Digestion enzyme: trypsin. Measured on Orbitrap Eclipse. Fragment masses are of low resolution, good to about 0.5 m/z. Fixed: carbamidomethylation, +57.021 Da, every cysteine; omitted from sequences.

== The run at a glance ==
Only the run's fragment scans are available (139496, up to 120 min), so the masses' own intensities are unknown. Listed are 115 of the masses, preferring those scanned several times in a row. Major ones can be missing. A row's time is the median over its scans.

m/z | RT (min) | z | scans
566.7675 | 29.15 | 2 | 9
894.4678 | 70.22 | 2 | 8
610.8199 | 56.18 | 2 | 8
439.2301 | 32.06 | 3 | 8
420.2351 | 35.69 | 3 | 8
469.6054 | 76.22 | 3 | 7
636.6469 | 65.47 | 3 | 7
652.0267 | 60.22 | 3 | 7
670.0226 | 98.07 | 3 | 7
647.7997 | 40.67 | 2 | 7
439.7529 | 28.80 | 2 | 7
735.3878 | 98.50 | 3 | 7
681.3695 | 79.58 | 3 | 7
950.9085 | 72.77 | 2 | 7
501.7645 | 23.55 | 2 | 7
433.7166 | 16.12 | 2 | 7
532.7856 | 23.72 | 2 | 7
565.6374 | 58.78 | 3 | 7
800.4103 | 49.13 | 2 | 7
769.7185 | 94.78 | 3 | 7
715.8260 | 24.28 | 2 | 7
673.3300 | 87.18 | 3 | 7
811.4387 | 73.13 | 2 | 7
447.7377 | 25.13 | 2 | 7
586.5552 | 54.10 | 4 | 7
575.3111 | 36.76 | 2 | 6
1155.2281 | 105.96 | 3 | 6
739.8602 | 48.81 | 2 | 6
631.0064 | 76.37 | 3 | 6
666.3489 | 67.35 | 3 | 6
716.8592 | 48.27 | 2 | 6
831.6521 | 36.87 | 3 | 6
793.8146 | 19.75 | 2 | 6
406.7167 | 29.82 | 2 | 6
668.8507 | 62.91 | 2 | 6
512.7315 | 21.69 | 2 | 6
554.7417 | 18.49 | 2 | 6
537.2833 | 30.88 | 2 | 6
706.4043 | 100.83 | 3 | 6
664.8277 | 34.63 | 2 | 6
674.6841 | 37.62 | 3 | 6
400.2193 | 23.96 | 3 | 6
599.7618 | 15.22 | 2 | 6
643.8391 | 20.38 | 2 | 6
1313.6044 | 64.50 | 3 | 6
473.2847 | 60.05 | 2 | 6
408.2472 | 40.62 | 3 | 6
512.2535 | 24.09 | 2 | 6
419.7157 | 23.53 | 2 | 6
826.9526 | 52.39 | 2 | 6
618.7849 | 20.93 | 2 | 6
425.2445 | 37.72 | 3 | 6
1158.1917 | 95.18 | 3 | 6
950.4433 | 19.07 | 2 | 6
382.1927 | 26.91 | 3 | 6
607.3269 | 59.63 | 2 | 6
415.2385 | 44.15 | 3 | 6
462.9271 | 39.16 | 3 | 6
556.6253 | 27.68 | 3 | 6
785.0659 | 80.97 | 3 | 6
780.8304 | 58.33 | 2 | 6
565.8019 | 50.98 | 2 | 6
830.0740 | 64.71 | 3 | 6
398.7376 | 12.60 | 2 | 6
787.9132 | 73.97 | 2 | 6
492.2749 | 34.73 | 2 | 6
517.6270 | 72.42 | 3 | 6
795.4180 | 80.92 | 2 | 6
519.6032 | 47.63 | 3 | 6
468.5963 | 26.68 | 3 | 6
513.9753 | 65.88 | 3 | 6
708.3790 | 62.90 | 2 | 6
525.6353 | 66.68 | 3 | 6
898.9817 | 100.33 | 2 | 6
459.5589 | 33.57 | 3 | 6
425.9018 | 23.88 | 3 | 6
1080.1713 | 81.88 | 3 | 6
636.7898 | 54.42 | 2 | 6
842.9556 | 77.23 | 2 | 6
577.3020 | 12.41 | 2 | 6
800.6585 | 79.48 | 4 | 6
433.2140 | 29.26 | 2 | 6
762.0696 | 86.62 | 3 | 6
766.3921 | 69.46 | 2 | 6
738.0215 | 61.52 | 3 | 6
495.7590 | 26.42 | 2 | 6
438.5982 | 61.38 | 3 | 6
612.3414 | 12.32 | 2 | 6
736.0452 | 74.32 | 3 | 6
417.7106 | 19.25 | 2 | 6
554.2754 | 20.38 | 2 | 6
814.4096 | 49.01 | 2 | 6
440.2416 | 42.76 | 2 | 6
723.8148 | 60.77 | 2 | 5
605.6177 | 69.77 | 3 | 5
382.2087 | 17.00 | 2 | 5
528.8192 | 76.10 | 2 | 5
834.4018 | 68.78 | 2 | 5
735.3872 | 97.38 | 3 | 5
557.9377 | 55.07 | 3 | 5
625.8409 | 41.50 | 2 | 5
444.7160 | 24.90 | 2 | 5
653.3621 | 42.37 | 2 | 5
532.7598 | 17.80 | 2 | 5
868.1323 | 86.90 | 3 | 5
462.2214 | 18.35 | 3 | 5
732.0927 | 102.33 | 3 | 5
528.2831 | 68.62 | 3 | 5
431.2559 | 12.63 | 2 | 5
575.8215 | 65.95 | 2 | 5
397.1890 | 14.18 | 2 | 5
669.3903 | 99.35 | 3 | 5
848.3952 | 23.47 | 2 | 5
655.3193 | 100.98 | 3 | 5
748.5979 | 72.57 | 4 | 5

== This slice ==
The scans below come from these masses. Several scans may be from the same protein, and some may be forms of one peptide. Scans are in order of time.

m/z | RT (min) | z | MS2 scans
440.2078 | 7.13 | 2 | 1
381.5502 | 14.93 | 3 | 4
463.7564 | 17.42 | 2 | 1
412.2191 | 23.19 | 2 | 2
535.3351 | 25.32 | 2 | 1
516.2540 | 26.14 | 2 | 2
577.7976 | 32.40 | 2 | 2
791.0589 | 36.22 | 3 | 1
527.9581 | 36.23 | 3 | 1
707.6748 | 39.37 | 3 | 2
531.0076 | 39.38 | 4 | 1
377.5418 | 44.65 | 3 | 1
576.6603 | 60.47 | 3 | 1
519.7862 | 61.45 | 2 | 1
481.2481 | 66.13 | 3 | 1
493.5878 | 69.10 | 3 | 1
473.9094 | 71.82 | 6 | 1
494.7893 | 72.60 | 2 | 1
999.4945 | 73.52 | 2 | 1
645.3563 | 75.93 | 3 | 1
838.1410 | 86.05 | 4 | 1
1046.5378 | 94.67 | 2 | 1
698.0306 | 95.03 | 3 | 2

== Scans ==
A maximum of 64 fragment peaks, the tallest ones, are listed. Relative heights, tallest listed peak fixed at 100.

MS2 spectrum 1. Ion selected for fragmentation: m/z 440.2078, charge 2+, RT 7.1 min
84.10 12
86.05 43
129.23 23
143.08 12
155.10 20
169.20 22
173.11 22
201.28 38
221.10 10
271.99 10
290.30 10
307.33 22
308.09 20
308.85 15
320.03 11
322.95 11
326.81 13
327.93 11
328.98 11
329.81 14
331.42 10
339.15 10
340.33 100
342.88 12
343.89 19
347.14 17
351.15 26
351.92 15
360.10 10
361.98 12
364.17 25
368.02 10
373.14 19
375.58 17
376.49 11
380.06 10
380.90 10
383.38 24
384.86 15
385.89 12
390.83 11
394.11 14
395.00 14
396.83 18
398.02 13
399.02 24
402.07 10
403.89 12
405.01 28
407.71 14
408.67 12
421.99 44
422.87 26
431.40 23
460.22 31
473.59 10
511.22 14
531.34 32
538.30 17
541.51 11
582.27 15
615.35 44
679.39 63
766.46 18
Assignment: LSPAM(+15.99)GCK (99%)
Peaks accounted for: 129.23 -> y1-H2O, 201.28 -> b2, 307.33 -> y2, 340.33 -> y6++, 364.17 -> y3, 431.40 -> p-H2O++, 511.22 -> y4, 582.27 -> y5, 679.39 -> y6, 766.46 -> y7

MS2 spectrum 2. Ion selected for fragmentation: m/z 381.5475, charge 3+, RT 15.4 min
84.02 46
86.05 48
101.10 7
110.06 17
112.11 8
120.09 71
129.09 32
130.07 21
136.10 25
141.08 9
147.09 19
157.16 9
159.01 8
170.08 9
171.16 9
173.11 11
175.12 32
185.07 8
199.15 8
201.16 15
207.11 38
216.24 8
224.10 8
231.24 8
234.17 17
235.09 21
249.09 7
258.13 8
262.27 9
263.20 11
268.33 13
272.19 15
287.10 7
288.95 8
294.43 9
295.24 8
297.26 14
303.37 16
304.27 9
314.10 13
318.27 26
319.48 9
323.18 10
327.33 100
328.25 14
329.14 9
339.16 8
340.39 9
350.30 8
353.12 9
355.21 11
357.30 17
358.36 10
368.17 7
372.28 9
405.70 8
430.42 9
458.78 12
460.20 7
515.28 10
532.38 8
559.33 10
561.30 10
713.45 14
Assignment: QAVAKGQSTPR (65%); else QRDDILINR (5%)
Different peptides fit this precursor.
Peaks accounted for, assuming the first: 101.10 -> a1, 175.12 -> y1, 272.19 -> y2, 323.18 -> y6++, 339.16 -> y10+++, 355.21 -> y3-H2O, 460.20 -> y4

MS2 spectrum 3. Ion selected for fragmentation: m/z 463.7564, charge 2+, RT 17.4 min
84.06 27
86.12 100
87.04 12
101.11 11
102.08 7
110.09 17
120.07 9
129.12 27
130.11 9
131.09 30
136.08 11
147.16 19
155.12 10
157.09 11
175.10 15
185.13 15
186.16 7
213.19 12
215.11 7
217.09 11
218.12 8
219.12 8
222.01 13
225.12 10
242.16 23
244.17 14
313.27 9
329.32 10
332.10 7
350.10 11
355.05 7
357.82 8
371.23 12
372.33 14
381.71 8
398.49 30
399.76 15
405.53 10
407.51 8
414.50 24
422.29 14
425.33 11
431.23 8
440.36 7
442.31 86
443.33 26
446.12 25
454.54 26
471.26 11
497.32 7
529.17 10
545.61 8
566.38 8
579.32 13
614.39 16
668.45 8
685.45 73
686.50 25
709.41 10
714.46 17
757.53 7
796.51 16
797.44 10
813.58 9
Assignment: IQAGDPVAR (80%)
Peaks accounted for: 157.09 -> y1-H2O, 175.10 -> y1, 225.12 -> b2-NH3, 242.16 -> b2, 313.27 -> b3, 398.49 -> y8-H2O++, 407.51 -> y8++, 425.33 -> y4-NH3, 442.31 -> y4, 443.33 -> y4 13C, 614.39 -> y6, 668.45 -> y7-NH3, 685.45 -> y7, 686.50 -> y7 13C, 813.58 -> y8

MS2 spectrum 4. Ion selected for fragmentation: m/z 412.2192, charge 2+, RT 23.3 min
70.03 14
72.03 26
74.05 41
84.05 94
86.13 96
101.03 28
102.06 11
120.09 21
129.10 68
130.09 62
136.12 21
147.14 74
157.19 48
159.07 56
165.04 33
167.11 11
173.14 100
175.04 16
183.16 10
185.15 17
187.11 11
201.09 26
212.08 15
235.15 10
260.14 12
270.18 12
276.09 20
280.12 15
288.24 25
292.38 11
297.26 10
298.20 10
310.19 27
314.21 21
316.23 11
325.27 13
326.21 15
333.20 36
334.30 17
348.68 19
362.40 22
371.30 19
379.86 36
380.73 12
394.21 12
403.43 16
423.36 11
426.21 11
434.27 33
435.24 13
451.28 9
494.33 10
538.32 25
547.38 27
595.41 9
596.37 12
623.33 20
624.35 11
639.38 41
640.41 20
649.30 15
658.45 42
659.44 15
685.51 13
Assignment: EAPHLEK (75%); else ALTSFER (5%)
Different peptides fit this precursor.
Peaks accounted for, assuming the first: 70.03 -> P immonium, 86.13 -> L/I immonium, 129.10 -> y1-H2O, 147.14 -> y1, 173.14 -> a2, 183.16 -> b2-H2O, 201.09 -> b2, 270.18 -> a3, 276.09 -> y2, 280.12 -> b3-H2O, 298.20 -> b3, 403.43 -> p-H2O++, 623.33 -> y5

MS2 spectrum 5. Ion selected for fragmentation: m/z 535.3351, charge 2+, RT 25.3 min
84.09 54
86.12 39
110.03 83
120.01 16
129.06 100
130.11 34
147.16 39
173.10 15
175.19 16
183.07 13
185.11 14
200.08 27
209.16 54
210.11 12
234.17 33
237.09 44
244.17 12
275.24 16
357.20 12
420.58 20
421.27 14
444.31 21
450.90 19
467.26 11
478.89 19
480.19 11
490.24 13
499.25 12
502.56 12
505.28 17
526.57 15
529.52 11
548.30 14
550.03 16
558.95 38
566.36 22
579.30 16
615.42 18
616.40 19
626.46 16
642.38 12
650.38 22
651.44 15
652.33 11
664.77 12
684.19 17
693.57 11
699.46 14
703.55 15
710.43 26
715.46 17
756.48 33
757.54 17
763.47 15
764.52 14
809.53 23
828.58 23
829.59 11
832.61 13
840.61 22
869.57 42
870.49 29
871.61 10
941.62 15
Assignment: KLLAAEPLSK (85%)
Peaks accounted for: 86.12 -> L/I immonium, 129.06 -> y1-H2O, 147.16 -> y1, 234.17 -> y2, 444.31 -> y4, 526.57 -> p-H2O++, 626.46 -> b6, 715.46 -> y7, 828.58 -> y8, 829.59 -> y8 13C, 941.62 -> y9

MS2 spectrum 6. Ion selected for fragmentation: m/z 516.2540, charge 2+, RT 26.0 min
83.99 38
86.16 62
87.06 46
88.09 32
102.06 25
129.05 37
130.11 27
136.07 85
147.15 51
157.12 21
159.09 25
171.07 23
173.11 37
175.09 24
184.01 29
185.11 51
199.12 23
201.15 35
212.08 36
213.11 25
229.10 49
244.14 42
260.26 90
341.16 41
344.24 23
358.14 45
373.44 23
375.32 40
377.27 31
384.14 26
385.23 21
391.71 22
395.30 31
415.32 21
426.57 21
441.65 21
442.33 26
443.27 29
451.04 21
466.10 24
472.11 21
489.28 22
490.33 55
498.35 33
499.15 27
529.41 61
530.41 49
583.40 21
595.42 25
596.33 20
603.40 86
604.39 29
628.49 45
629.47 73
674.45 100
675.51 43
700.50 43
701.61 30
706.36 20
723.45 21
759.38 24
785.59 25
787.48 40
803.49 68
Assignment: NNEALDDLK (99%)
Peaks accounted for: 86.16 -> L/I immonium, 147.15 -> y1, 201.15 -> a2, 212.08 -> b2-NH3, 229.10 -> b2, 260.26 -> y2, 341.16 -> b3-NH3, 358.14 -> b3, 375.32 -> y3, 490.33 -> y4, 603.40 -> y5, 604.39 -> y5 13C, 674.45 -> y6, 675.51 -> y6 13C, 803.49 -> y7

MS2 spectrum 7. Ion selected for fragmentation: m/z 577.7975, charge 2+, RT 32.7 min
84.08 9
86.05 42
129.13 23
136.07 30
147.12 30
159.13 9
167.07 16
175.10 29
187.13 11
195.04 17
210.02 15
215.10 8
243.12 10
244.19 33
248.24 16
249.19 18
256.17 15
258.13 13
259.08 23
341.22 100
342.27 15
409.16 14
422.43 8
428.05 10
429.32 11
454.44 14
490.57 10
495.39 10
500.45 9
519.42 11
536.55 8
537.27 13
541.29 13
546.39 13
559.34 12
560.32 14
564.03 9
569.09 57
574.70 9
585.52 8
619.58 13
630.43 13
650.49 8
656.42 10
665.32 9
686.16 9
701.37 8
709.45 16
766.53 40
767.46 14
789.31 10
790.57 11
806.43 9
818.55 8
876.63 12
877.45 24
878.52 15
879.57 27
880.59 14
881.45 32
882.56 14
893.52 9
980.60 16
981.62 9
Assignment: QM(+15.99)IGYNLATK (95%)
Peaks accounted for: 86.05 -> L/I immonium, 129.13 -> y1-H2O, 136.07 -> Y immonium, 147.12 -> y1, 248.24 -> y2, 258.13 -> b2-H2O, 259.08 -> b2-NH3, 429.32 -> b4-NH3, 546.39 -> y5, 569.09 -> p-H2O++, 709.45 -> y6, 766.53 -> y7, 767.46 -> y7 13C, 818.55 -> b7-H2O, 879.57 -> y8, 880.59 -> y8 13C

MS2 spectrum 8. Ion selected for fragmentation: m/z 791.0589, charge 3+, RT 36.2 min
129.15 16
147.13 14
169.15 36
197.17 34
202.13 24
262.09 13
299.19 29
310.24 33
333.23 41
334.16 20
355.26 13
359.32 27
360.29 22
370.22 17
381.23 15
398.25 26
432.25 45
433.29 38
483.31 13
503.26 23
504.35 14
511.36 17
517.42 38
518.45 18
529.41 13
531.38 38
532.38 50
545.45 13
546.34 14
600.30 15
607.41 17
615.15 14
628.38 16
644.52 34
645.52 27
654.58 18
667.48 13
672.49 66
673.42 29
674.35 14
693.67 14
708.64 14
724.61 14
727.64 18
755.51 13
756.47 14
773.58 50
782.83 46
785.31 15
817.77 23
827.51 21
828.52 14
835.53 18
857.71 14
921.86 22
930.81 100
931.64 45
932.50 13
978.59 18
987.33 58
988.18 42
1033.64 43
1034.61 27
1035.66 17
Assignment: SNPVLPEKTQGDAPTYPNQGEK selected as M+1 (90%)
Peaks accounted for: 129.15 -> y1-H2O, 147.13 -> y1, 202.13 -> b2, 299.19 -> b3, 333.23 -> y3, 370.22 -> a4, 381.23 -> b4-NH3, 398.25 -> b4, 483.31 -> a5, 511.36 -> b5, 517.42 -> y9++, 672.49 -> y6, 673.42 -> y6 13C, 817.77 -> y15++, 835.53 -> y7, 930.81 -> y17++, 987.33 -> y18++, 1033.64 -> y9, 1034.61 -> y9 13C

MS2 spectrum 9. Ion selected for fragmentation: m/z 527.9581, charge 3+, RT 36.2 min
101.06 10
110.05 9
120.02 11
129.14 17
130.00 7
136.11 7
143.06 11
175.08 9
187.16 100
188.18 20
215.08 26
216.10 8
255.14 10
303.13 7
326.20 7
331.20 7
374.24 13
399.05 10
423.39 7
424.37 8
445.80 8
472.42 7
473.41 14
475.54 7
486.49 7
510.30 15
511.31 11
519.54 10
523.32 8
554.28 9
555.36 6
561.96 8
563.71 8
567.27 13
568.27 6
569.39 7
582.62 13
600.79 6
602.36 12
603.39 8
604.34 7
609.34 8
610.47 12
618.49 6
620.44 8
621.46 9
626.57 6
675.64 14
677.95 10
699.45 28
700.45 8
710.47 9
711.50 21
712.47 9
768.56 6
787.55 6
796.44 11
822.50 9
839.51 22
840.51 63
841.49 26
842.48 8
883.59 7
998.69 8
Assignment: TLQIKDSPPEVAGAR (99%)
Peaks accounted for: 175.08 -> y1, 187.16 -> a2, 215.08 -> b2, 303.13 -> y3, 326.20 -> b3-NH3, 374.24 -> y4, 399.05 -> y8++, 473.41 -> y5, 563.71 -> y11++, 602.36 -> y6, 620.44 -> y12++, 699.45 -> y7 or b6, 796.44 -> y8

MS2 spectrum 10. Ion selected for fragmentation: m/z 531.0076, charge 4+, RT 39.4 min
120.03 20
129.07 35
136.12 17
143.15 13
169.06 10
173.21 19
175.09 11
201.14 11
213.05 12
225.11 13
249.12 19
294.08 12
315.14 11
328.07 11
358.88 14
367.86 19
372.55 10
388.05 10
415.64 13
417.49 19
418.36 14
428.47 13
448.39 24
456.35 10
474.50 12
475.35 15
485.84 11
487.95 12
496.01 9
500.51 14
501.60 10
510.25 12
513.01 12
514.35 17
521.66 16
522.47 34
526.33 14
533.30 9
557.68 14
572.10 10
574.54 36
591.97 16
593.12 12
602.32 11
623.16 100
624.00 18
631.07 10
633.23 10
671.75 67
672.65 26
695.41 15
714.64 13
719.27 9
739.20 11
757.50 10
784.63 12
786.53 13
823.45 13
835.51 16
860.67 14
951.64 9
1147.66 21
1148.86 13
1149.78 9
Assignment: SHGYM(+15.99)STPPPVKEYLQDR (99%)
Peaks accounted for: 136.12 -> Y immonium, 175.09 -> y1, 225.11 -> b2, 487.95 -> b9++, 574.54 -> y9++, 623.16 -> y10++, 633.23 -> y16+++, 671.75 -> y11++, 714.64 -> b13++, 823.45 -> y6, 951.64 -> y7, 1147.66 -> y9

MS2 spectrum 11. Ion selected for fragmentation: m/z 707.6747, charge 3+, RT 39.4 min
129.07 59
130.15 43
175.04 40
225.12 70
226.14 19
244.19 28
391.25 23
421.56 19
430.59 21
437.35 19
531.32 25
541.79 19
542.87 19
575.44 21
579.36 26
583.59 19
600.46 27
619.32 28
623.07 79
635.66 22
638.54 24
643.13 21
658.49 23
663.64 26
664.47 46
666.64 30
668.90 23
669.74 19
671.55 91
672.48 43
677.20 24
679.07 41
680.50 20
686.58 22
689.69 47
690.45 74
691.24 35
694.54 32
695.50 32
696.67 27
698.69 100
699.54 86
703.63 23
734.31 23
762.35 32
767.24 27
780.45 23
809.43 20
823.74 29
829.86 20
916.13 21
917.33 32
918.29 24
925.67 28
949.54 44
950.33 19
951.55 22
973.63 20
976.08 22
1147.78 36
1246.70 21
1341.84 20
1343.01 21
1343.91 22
The same neutral mass as scan 10, at another charge and at about the same time. Recurring here: scan 10's b2, y1, y7, y9, y10++ and y11++.
Assignment: SHGYM(+15.99)STPPPVKEYLQDR (99%)
Peaks accounted for: 175.04 -> y1, 225.12 -> b2, 531.32 -> y4, 623.07 -> y10++, 671.55 -> y11++, 694.54 -> y5, 762.35 -> b7-H2O, 780.45 -> b7, 951.55 -> y7, 1147.78 -> y9, 1341.84 -> y11, 1343.01 -> y11 13C

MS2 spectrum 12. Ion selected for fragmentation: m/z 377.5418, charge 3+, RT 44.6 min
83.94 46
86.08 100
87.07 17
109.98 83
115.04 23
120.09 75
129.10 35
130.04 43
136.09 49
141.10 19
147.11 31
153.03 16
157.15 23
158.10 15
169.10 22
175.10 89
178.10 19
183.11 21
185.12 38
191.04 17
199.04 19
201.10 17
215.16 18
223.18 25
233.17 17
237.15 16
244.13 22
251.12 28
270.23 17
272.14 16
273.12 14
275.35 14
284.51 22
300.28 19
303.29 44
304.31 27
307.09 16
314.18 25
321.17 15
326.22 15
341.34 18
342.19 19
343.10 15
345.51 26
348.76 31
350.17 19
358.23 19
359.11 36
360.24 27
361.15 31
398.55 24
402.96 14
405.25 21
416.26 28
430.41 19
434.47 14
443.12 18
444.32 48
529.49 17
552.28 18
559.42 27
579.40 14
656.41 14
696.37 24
Assignment: RICVGEGLAR (99%)
Peaks accounted for: 86.08 -> L/I immonium, 129.10 -> a1, 175.10 -> y1, 270.23 -> b2, 358.23 -> b6++, 359.11 -> y3, 416.26 -> y4

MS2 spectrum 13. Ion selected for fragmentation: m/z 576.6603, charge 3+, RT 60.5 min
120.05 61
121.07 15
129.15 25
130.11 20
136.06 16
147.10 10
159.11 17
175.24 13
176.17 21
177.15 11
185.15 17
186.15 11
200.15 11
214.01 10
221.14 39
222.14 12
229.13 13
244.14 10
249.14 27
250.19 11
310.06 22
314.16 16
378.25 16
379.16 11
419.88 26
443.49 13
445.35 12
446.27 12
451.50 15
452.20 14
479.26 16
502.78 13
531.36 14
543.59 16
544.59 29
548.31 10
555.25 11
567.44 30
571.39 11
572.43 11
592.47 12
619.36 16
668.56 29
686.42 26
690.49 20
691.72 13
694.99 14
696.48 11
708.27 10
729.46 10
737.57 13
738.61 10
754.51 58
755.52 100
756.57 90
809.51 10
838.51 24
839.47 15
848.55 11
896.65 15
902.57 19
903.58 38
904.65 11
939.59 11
Assignment: AKIPGTGALASAAAAVSGSK (95%)
Peaks accounted for: 129.15 -> y1-H2O, 147.10 -> y1, 200.15 -> b2, 378.25 -> y4, 531.36 -> y6-NH3, 548.31 -> y6, 619.36 -> y7, 690.49 -> y8, 696.48 -> b8, 809.51 -> b9, 848.55 -> y10

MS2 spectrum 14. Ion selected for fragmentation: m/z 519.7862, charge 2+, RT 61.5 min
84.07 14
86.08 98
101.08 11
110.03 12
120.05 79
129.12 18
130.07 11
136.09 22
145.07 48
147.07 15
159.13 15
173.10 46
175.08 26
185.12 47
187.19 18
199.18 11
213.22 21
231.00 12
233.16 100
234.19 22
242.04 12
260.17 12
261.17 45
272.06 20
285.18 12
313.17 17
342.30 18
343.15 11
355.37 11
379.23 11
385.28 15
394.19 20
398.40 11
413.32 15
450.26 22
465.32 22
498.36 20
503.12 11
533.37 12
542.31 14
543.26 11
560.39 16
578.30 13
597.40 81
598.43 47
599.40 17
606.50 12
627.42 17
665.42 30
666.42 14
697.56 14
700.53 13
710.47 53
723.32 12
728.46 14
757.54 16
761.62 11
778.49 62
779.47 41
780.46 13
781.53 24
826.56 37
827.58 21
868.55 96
Assignment: FILSLASCK (90%)
Peaks accounted for: 86.08 -> L/I immonium, 129.12 -> y1-H2O, 147.07 -> y1, 233.16 -> a2 or y4++, 261.17 -> b2, 394.19 -> y3, 465.32 -> y4, 560.39 -> y5-H2O, 578.30 -> y5, 627.42 -> b6-H2O, 665.42 -> y6, 666.42 -> y6 13C, 778.49 -> y7

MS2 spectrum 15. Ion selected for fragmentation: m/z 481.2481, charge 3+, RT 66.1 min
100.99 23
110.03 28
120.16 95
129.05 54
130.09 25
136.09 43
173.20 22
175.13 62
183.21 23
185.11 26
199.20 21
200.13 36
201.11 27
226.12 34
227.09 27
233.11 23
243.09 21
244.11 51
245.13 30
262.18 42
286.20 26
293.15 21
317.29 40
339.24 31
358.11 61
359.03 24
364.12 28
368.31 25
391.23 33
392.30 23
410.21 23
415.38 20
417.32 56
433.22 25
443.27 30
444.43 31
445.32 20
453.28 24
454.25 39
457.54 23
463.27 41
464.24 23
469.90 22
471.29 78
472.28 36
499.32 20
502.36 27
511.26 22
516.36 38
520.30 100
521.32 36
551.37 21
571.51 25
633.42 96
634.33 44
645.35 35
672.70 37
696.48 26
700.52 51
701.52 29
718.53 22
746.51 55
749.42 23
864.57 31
Assignment: DQNLPQILEESR (99%)
Peaks accounted for: 175.13 -> y1, 226.12 -> b2-H2O, 244.11 -> b2, 262.18 -> y2, 358.11 -> b3, 391.23 -> y3, 454.25 -> b4-NH3, 471.29 -> b4, 520.30 -> y4, 521.32 -> y4 13C, 633.42 -> y5, 696.48 -> b6, 746.51 -> y6

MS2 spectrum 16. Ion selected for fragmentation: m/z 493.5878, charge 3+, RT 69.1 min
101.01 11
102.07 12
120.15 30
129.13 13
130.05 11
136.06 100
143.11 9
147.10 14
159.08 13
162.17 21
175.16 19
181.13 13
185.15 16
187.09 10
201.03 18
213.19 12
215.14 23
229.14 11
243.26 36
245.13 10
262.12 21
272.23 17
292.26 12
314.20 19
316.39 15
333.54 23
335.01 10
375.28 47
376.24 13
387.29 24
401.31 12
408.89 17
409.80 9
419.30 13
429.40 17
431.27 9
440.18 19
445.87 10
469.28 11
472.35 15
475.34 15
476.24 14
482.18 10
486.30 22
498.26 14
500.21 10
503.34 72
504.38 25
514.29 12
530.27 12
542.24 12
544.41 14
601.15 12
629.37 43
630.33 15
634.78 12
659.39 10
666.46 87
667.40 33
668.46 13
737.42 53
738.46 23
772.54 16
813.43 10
Assignment: LEAAEDIAYQLSR (99%)
Peaks accounted for: 136.06 -> Y immonium, 175.16 -> y1, 215.14 -> a2, 243.26 -> b2, 245.13 -> y2-NH3, 262.12 -> y2, 314.20 -> b3, 375.28 -> y3, 376.24 -> y3 13C, 486.30 -> y4-NH3 or a5, 503.34 -> y4, 504.38 -> y4 13C, 514.29 -> b5, 629.37 -> b6, 630.33 -> b6 13C, 666.46 -> y5, 667.40 -> y5 13C, 737.42 -> y6, 738.46 -> y6 13C, 813.43 -> b8

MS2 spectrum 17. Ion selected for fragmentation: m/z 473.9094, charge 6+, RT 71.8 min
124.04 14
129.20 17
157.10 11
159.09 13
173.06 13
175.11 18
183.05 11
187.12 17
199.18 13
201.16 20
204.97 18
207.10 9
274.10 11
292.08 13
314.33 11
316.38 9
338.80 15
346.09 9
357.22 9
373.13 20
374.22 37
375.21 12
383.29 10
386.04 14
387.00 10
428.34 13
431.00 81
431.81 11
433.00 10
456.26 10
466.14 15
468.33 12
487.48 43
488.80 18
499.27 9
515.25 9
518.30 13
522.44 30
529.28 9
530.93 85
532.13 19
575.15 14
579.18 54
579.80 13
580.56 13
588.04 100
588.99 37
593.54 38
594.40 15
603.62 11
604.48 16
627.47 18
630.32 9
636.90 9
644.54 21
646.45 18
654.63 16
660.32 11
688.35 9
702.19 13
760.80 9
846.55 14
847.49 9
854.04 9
Assignment: GM(+15.99)SVSDLADKLSTDDLNSLIAHAHRR (99%)
Peaks accounted for: 175.11 -> y1, 204.97 -> b2, 274.10 -> b3-H2O, 292.08 -> b3, 373.13 -> b4-H2O, 374.22 -> y6++, 431.00 -> y7++, 468.33 -> y3, 487.48 -> y8++, 530.93 -> y9++, 588.04 -> y10++, 688.35 -> b7-H2O or y18+++

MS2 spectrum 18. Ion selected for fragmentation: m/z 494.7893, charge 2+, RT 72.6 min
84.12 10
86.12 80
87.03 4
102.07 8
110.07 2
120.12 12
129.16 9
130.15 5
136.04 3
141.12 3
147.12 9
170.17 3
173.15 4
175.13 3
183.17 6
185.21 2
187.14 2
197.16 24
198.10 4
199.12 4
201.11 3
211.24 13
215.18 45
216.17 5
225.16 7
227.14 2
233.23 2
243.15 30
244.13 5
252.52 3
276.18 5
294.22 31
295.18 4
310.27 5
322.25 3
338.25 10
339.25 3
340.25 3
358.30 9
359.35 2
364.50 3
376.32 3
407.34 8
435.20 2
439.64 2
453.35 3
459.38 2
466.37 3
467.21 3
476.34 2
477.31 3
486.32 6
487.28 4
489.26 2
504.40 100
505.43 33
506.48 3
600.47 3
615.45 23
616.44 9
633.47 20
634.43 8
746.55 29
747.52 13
Assignment: ELLEPLFK (95%)
Peaks accounted for: 86.12 -> L/I immonium, 102.07 -> a1, 120.12 -> F immonium, 129.16 -> y1-H2O, 147.12 -> y1, 215.18 -> a2, 225.16 -> b2-H2O, 243.15 -> b2, 294.22 -> y2, 338.25 -> b3-H2O, 407.34 -> y3, 467.21 -> b4-H2O, 504.40 -> y4, 505.43 -> y4 13C, 615.45 -> y5-H2O, 633.47 -> y5, 634.43 -> y5 13C, 746.55 -> y6, 747.52 -> y6 13C

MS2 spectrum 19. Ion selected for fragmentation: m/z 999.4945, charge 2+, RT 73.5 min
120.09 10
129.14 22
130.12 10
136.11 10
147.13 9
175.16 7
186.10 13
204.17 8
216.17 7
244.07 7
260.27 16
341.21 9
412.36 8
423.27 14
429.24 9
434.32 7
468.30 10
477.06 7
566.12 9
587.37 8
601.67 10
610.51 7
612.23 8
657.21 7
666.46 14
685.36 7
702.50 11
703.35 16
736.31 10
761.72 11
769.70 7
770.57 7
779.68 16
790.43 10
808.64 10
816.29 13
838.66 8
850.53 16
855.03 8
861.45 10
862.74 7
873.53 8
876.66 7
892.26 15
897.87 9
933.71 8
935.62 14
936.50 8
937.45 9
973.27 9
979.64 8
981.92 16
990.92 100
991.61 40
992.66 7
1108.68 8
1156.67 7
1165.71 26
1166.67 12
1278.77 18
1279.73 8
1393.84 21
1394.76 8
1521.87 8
Assignment: QSGFGKDLGEEALNEYLK (99%)
Peaks accounted for: 120.09 -> F immonium, 129.14 -> y1-H2O, 136.11 -> Y immonium, 147.13 -> y1, 216.17 -> b2, 260.27 -> y2, 423.27 -> y3, 587.37 -> b6-H2O, 610.51 -> b12++, 666.46 -> y5, 702.50 -> b7-H2O, 703.35 -> b7-NH3, 761.72 -> y13++, 779.68 -> y6 or b15-H2O++, 850.53 -> y7, 873.53 -> b9-NH3, 892.26 -> y16++, 935.62 -> y17++, 979.64 -> y8, 990.92 -> p-H2O++, 1108.68 -> y9, 1165.71 -> y10, 1166.67 -> y10 13C, 1278.77 -> y11, 1279.73 -> y11 13C, 1393.84 -> y12, 1394.76 -> y12 13C, 1521.87 -> y13

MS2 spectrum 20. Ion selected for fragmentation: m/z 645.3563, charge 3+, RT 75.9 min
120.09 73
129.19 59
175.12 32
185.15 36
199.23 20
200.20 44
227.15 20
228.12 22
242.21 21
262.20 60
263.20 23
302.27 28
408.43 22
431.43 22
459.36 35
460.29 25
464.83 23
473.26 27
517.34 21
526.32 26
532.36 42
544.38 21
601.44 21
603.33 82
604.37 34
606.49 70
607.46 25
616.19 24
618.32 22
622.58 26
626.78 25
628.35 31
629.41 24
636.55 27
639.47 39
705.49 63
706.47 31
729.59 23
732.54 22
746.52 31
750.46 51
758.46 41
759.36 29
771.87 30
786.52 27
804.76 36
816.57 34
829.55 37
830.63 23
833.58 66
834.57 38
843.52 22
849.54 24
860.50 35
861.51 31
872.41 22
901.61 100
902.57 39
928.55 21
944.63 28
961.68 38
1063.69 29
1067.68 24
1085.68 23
Assignment: IKNDFQNLQQVFLQAK (99%)
Peaks accounted for: 120.09 -> F immonium, 129.19 -> y1-H2O, 200.20 -> y2-H2O, 242.21 -> b2, 459.36 -> y4, 606.49 -> y5, 607.46 -> y5 13C, 618.32 -> b5, 639.47 -> p-H2O+++, 705.49 -> y6, 706.47 -> y6 13C, 729.59 -> b12-H2O++, 732.54 -> y12++, 746.52 -> b6, 833.58 -> y7, 834.57 -> y7 13C, 843.52 -> b7-NH3, 860.50 -> b7, 944.63 -> y8-NH3, 961.68 -> y8

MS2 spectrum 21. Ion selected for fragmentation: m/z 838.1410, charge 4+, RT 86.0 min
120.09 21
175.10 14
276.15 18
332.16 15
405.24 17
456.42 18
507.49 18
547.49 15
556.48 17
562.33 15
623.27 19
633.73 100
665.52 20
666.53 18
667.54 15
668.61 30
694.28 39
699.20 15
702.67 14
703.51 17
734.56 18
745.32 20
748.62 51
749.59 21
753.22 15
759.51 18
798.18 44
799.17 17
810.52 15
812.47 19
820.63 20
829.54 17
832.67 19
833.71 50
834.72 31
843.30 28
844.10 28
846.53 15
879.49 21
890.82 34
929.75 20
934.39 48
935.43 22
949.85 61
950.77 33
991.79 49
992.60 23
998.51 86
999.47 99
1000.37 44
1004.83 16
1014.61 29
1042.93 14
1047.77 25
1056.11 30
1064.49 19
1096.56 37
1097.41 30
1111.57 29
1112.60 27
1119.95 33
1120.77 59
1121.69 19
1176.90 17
Assignment: AAATDHRQELIECVANSDEQLGEM(+15.99)FLEEK (99%)
Peaks accounted for: 120.09 -> F immonium, 276.15 -> y2, 405.24 -> y3, 547.49 -> b10++, 623.27 -> b17+++, 665.52 -> y5, 668.61 -> b12++, 748.62 -> b13++, 798.18 -> b14++, 812.47 -> y6, 843.30 -> y14++, 890.82 -> b16++, 934.39 -> b17++, 991.79 -> b18++, 998.51 -> y8, 1056.11 -> b19++, 1111.57 -> y9, 1119.95 -> b20++

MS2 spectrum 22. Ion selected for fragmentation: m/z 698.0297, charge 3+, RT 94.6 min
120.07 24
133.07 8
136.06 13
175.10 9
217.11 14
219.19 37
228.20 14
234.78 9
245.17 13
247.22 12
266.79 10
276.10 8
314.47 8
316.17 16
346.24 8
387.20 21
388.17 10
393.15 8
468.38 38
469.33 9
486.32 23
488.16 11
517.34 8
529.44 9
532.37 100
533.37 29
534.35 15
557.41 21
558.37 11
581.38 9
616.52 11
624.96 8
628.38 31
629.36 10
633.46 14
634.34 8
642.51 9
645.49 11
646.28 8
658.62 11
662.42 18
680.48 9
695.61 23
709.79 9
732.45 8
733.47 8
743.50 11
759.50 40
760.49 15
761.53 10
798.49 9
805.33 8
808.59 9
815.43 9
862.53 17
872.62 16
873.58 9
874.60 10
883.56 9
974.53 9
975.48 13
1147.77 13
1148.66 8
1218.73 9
Assignment: FVPFAAVAAANCIN(+0.98)IPLM(+15.99)R (60%); else FVPFAAVAAAN(+0.98)CINIPLM(+15.99)R (25%)
The peaks do not settle the modification site.
Peaks accounted for, assuming the first: 120.07 -> F immonium, 175.10 -> y1, 219.19 -> a2, 247.22 -> b2, 266.79 -> y4++, 314.47 -> y5-H2O++, 517.34 -> y8++, 532.37 -> y4, 533.37 -> y4 13C, 628.38 -> y5-NH3, 629.36 -> y5-NH3 13C, 633.46 -> b6, 645.49 -> y5, 732.45 -> b7, 743.50 -> y6-NH3, 760.49 -> y6, 873.58 -> y7, 874.60 -> b9, 1147.77 -> y9, 1148.66 -> y9 13C, 1218.73 -> y10

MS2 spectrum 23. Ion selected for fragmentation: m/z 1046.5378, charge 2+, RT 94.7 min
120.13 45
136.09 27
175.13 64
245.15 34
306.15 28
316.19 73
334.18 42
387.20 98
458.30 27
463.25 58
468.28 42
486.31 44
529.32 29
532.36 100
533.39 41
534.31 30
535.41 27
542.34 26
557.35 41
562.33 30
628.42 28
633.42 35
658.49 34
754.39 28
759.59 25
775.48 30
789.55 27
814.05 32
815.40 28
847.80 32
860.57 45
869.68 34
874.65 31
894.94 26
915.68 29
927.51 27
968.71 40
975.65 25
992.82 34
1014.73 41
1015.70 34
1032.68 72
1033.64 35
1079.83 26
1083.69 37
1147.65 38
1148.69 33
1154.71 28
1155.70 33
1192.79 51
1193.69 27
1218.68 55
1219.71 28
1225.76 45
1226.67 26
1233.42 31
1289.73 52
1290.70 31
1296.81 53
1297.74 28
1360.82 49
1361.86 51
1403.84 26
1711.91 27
Assignment: FVPFAAVAAAN(+0.98)CINIPLM(+15.99)R (90%); else FVPFAAVAAANCIN(+0.98)IPLM(+15.99)R (5%)
The peaks do not settle the modification site.
Peaks accounted for, assuming the first: 175.13 -> y1, 316.19 -> a3, 532.36 -> y4, 533.39 -> y4 13C, 562.33 -> b5, 628.42 -> y5-NH3, 633.42 -> b6, 759.59 -> y6, 775.48 -> a8, 874.65 -> b9, 927.51 -> b10-H2O, 1032.68 -> y8, 1033.64 -> y8 13C, 1147.65 -> y9, 1148.69 -> y9 13C, 1218.68 -> y10, 1219.71 -> y10 13C, 1289.73 -> y11, 1290.70 -> y11 13C, 1360.82 -> y12, 1361.86 -> y12 13C

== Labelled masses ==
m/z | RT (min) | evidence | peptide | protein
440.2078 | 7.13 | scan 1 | LSPAM(+15.99)GCK | -
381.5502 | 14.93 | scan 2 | QAVAKGQSTPR (uncertain) | -
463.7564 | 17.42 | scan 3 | IQAGDPVAR (uncertain) | -
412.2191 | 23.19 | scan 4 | EAPHLEK (uncertain) | -
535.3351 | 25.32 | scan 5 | KLLAAEPLSK | -
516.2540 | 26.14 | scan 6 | NNEALDDLK | -
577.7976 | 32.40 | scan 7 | QM(+15.99)IGYNLATK | -
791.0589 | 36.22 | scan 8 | SNPVLPEKTQGDAPTYPNQGEK selected as M+1 | Membrane protein FtsH1 (S8F7C1)
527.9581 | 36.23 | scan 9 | TLQIKDSPPEVAGAR | -
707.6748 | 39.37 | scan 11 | SHGYM(+15.99)STPPPVKEYLQDR | -
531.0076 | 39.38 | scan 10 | SHGYM(+15.99)STPPPVKEYLQDR | -
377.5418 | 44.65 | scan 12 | RICVGEGLAR | -
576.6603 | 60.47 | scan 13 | AKIPGTGALASAAAAVSGSK | -
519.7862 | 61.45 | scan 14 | FILSLASCK | -
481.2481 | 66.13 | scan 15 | DQNLPQILEESR | -
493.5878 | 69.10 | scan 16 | LEAAEDIAYQLSR | -
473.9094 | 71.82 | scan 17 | GM(+15.99)SVSDLADKLSTDDLNSLIAHAHRR | -
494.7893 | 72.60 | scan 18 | ELLEPLFK | -
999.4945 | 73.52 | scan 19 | QSGFGKDLGEEALNEYLK | -
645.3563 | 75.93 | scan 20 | IKNDFQNLQQVFLQAK | -
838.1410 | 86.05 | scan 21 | AAATDHRQELIECVANSDEQLGEM(+15.99)FLEEK | -
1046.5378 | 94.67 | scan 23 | FVPFAAVAAAN(+0.98)CINIPLM(+15.99)R (site uncertain) | -
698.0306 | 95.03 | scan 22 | FVPFAAVAAANCIN(+0.98)IPLM(+15.99)R (site uncertain) | -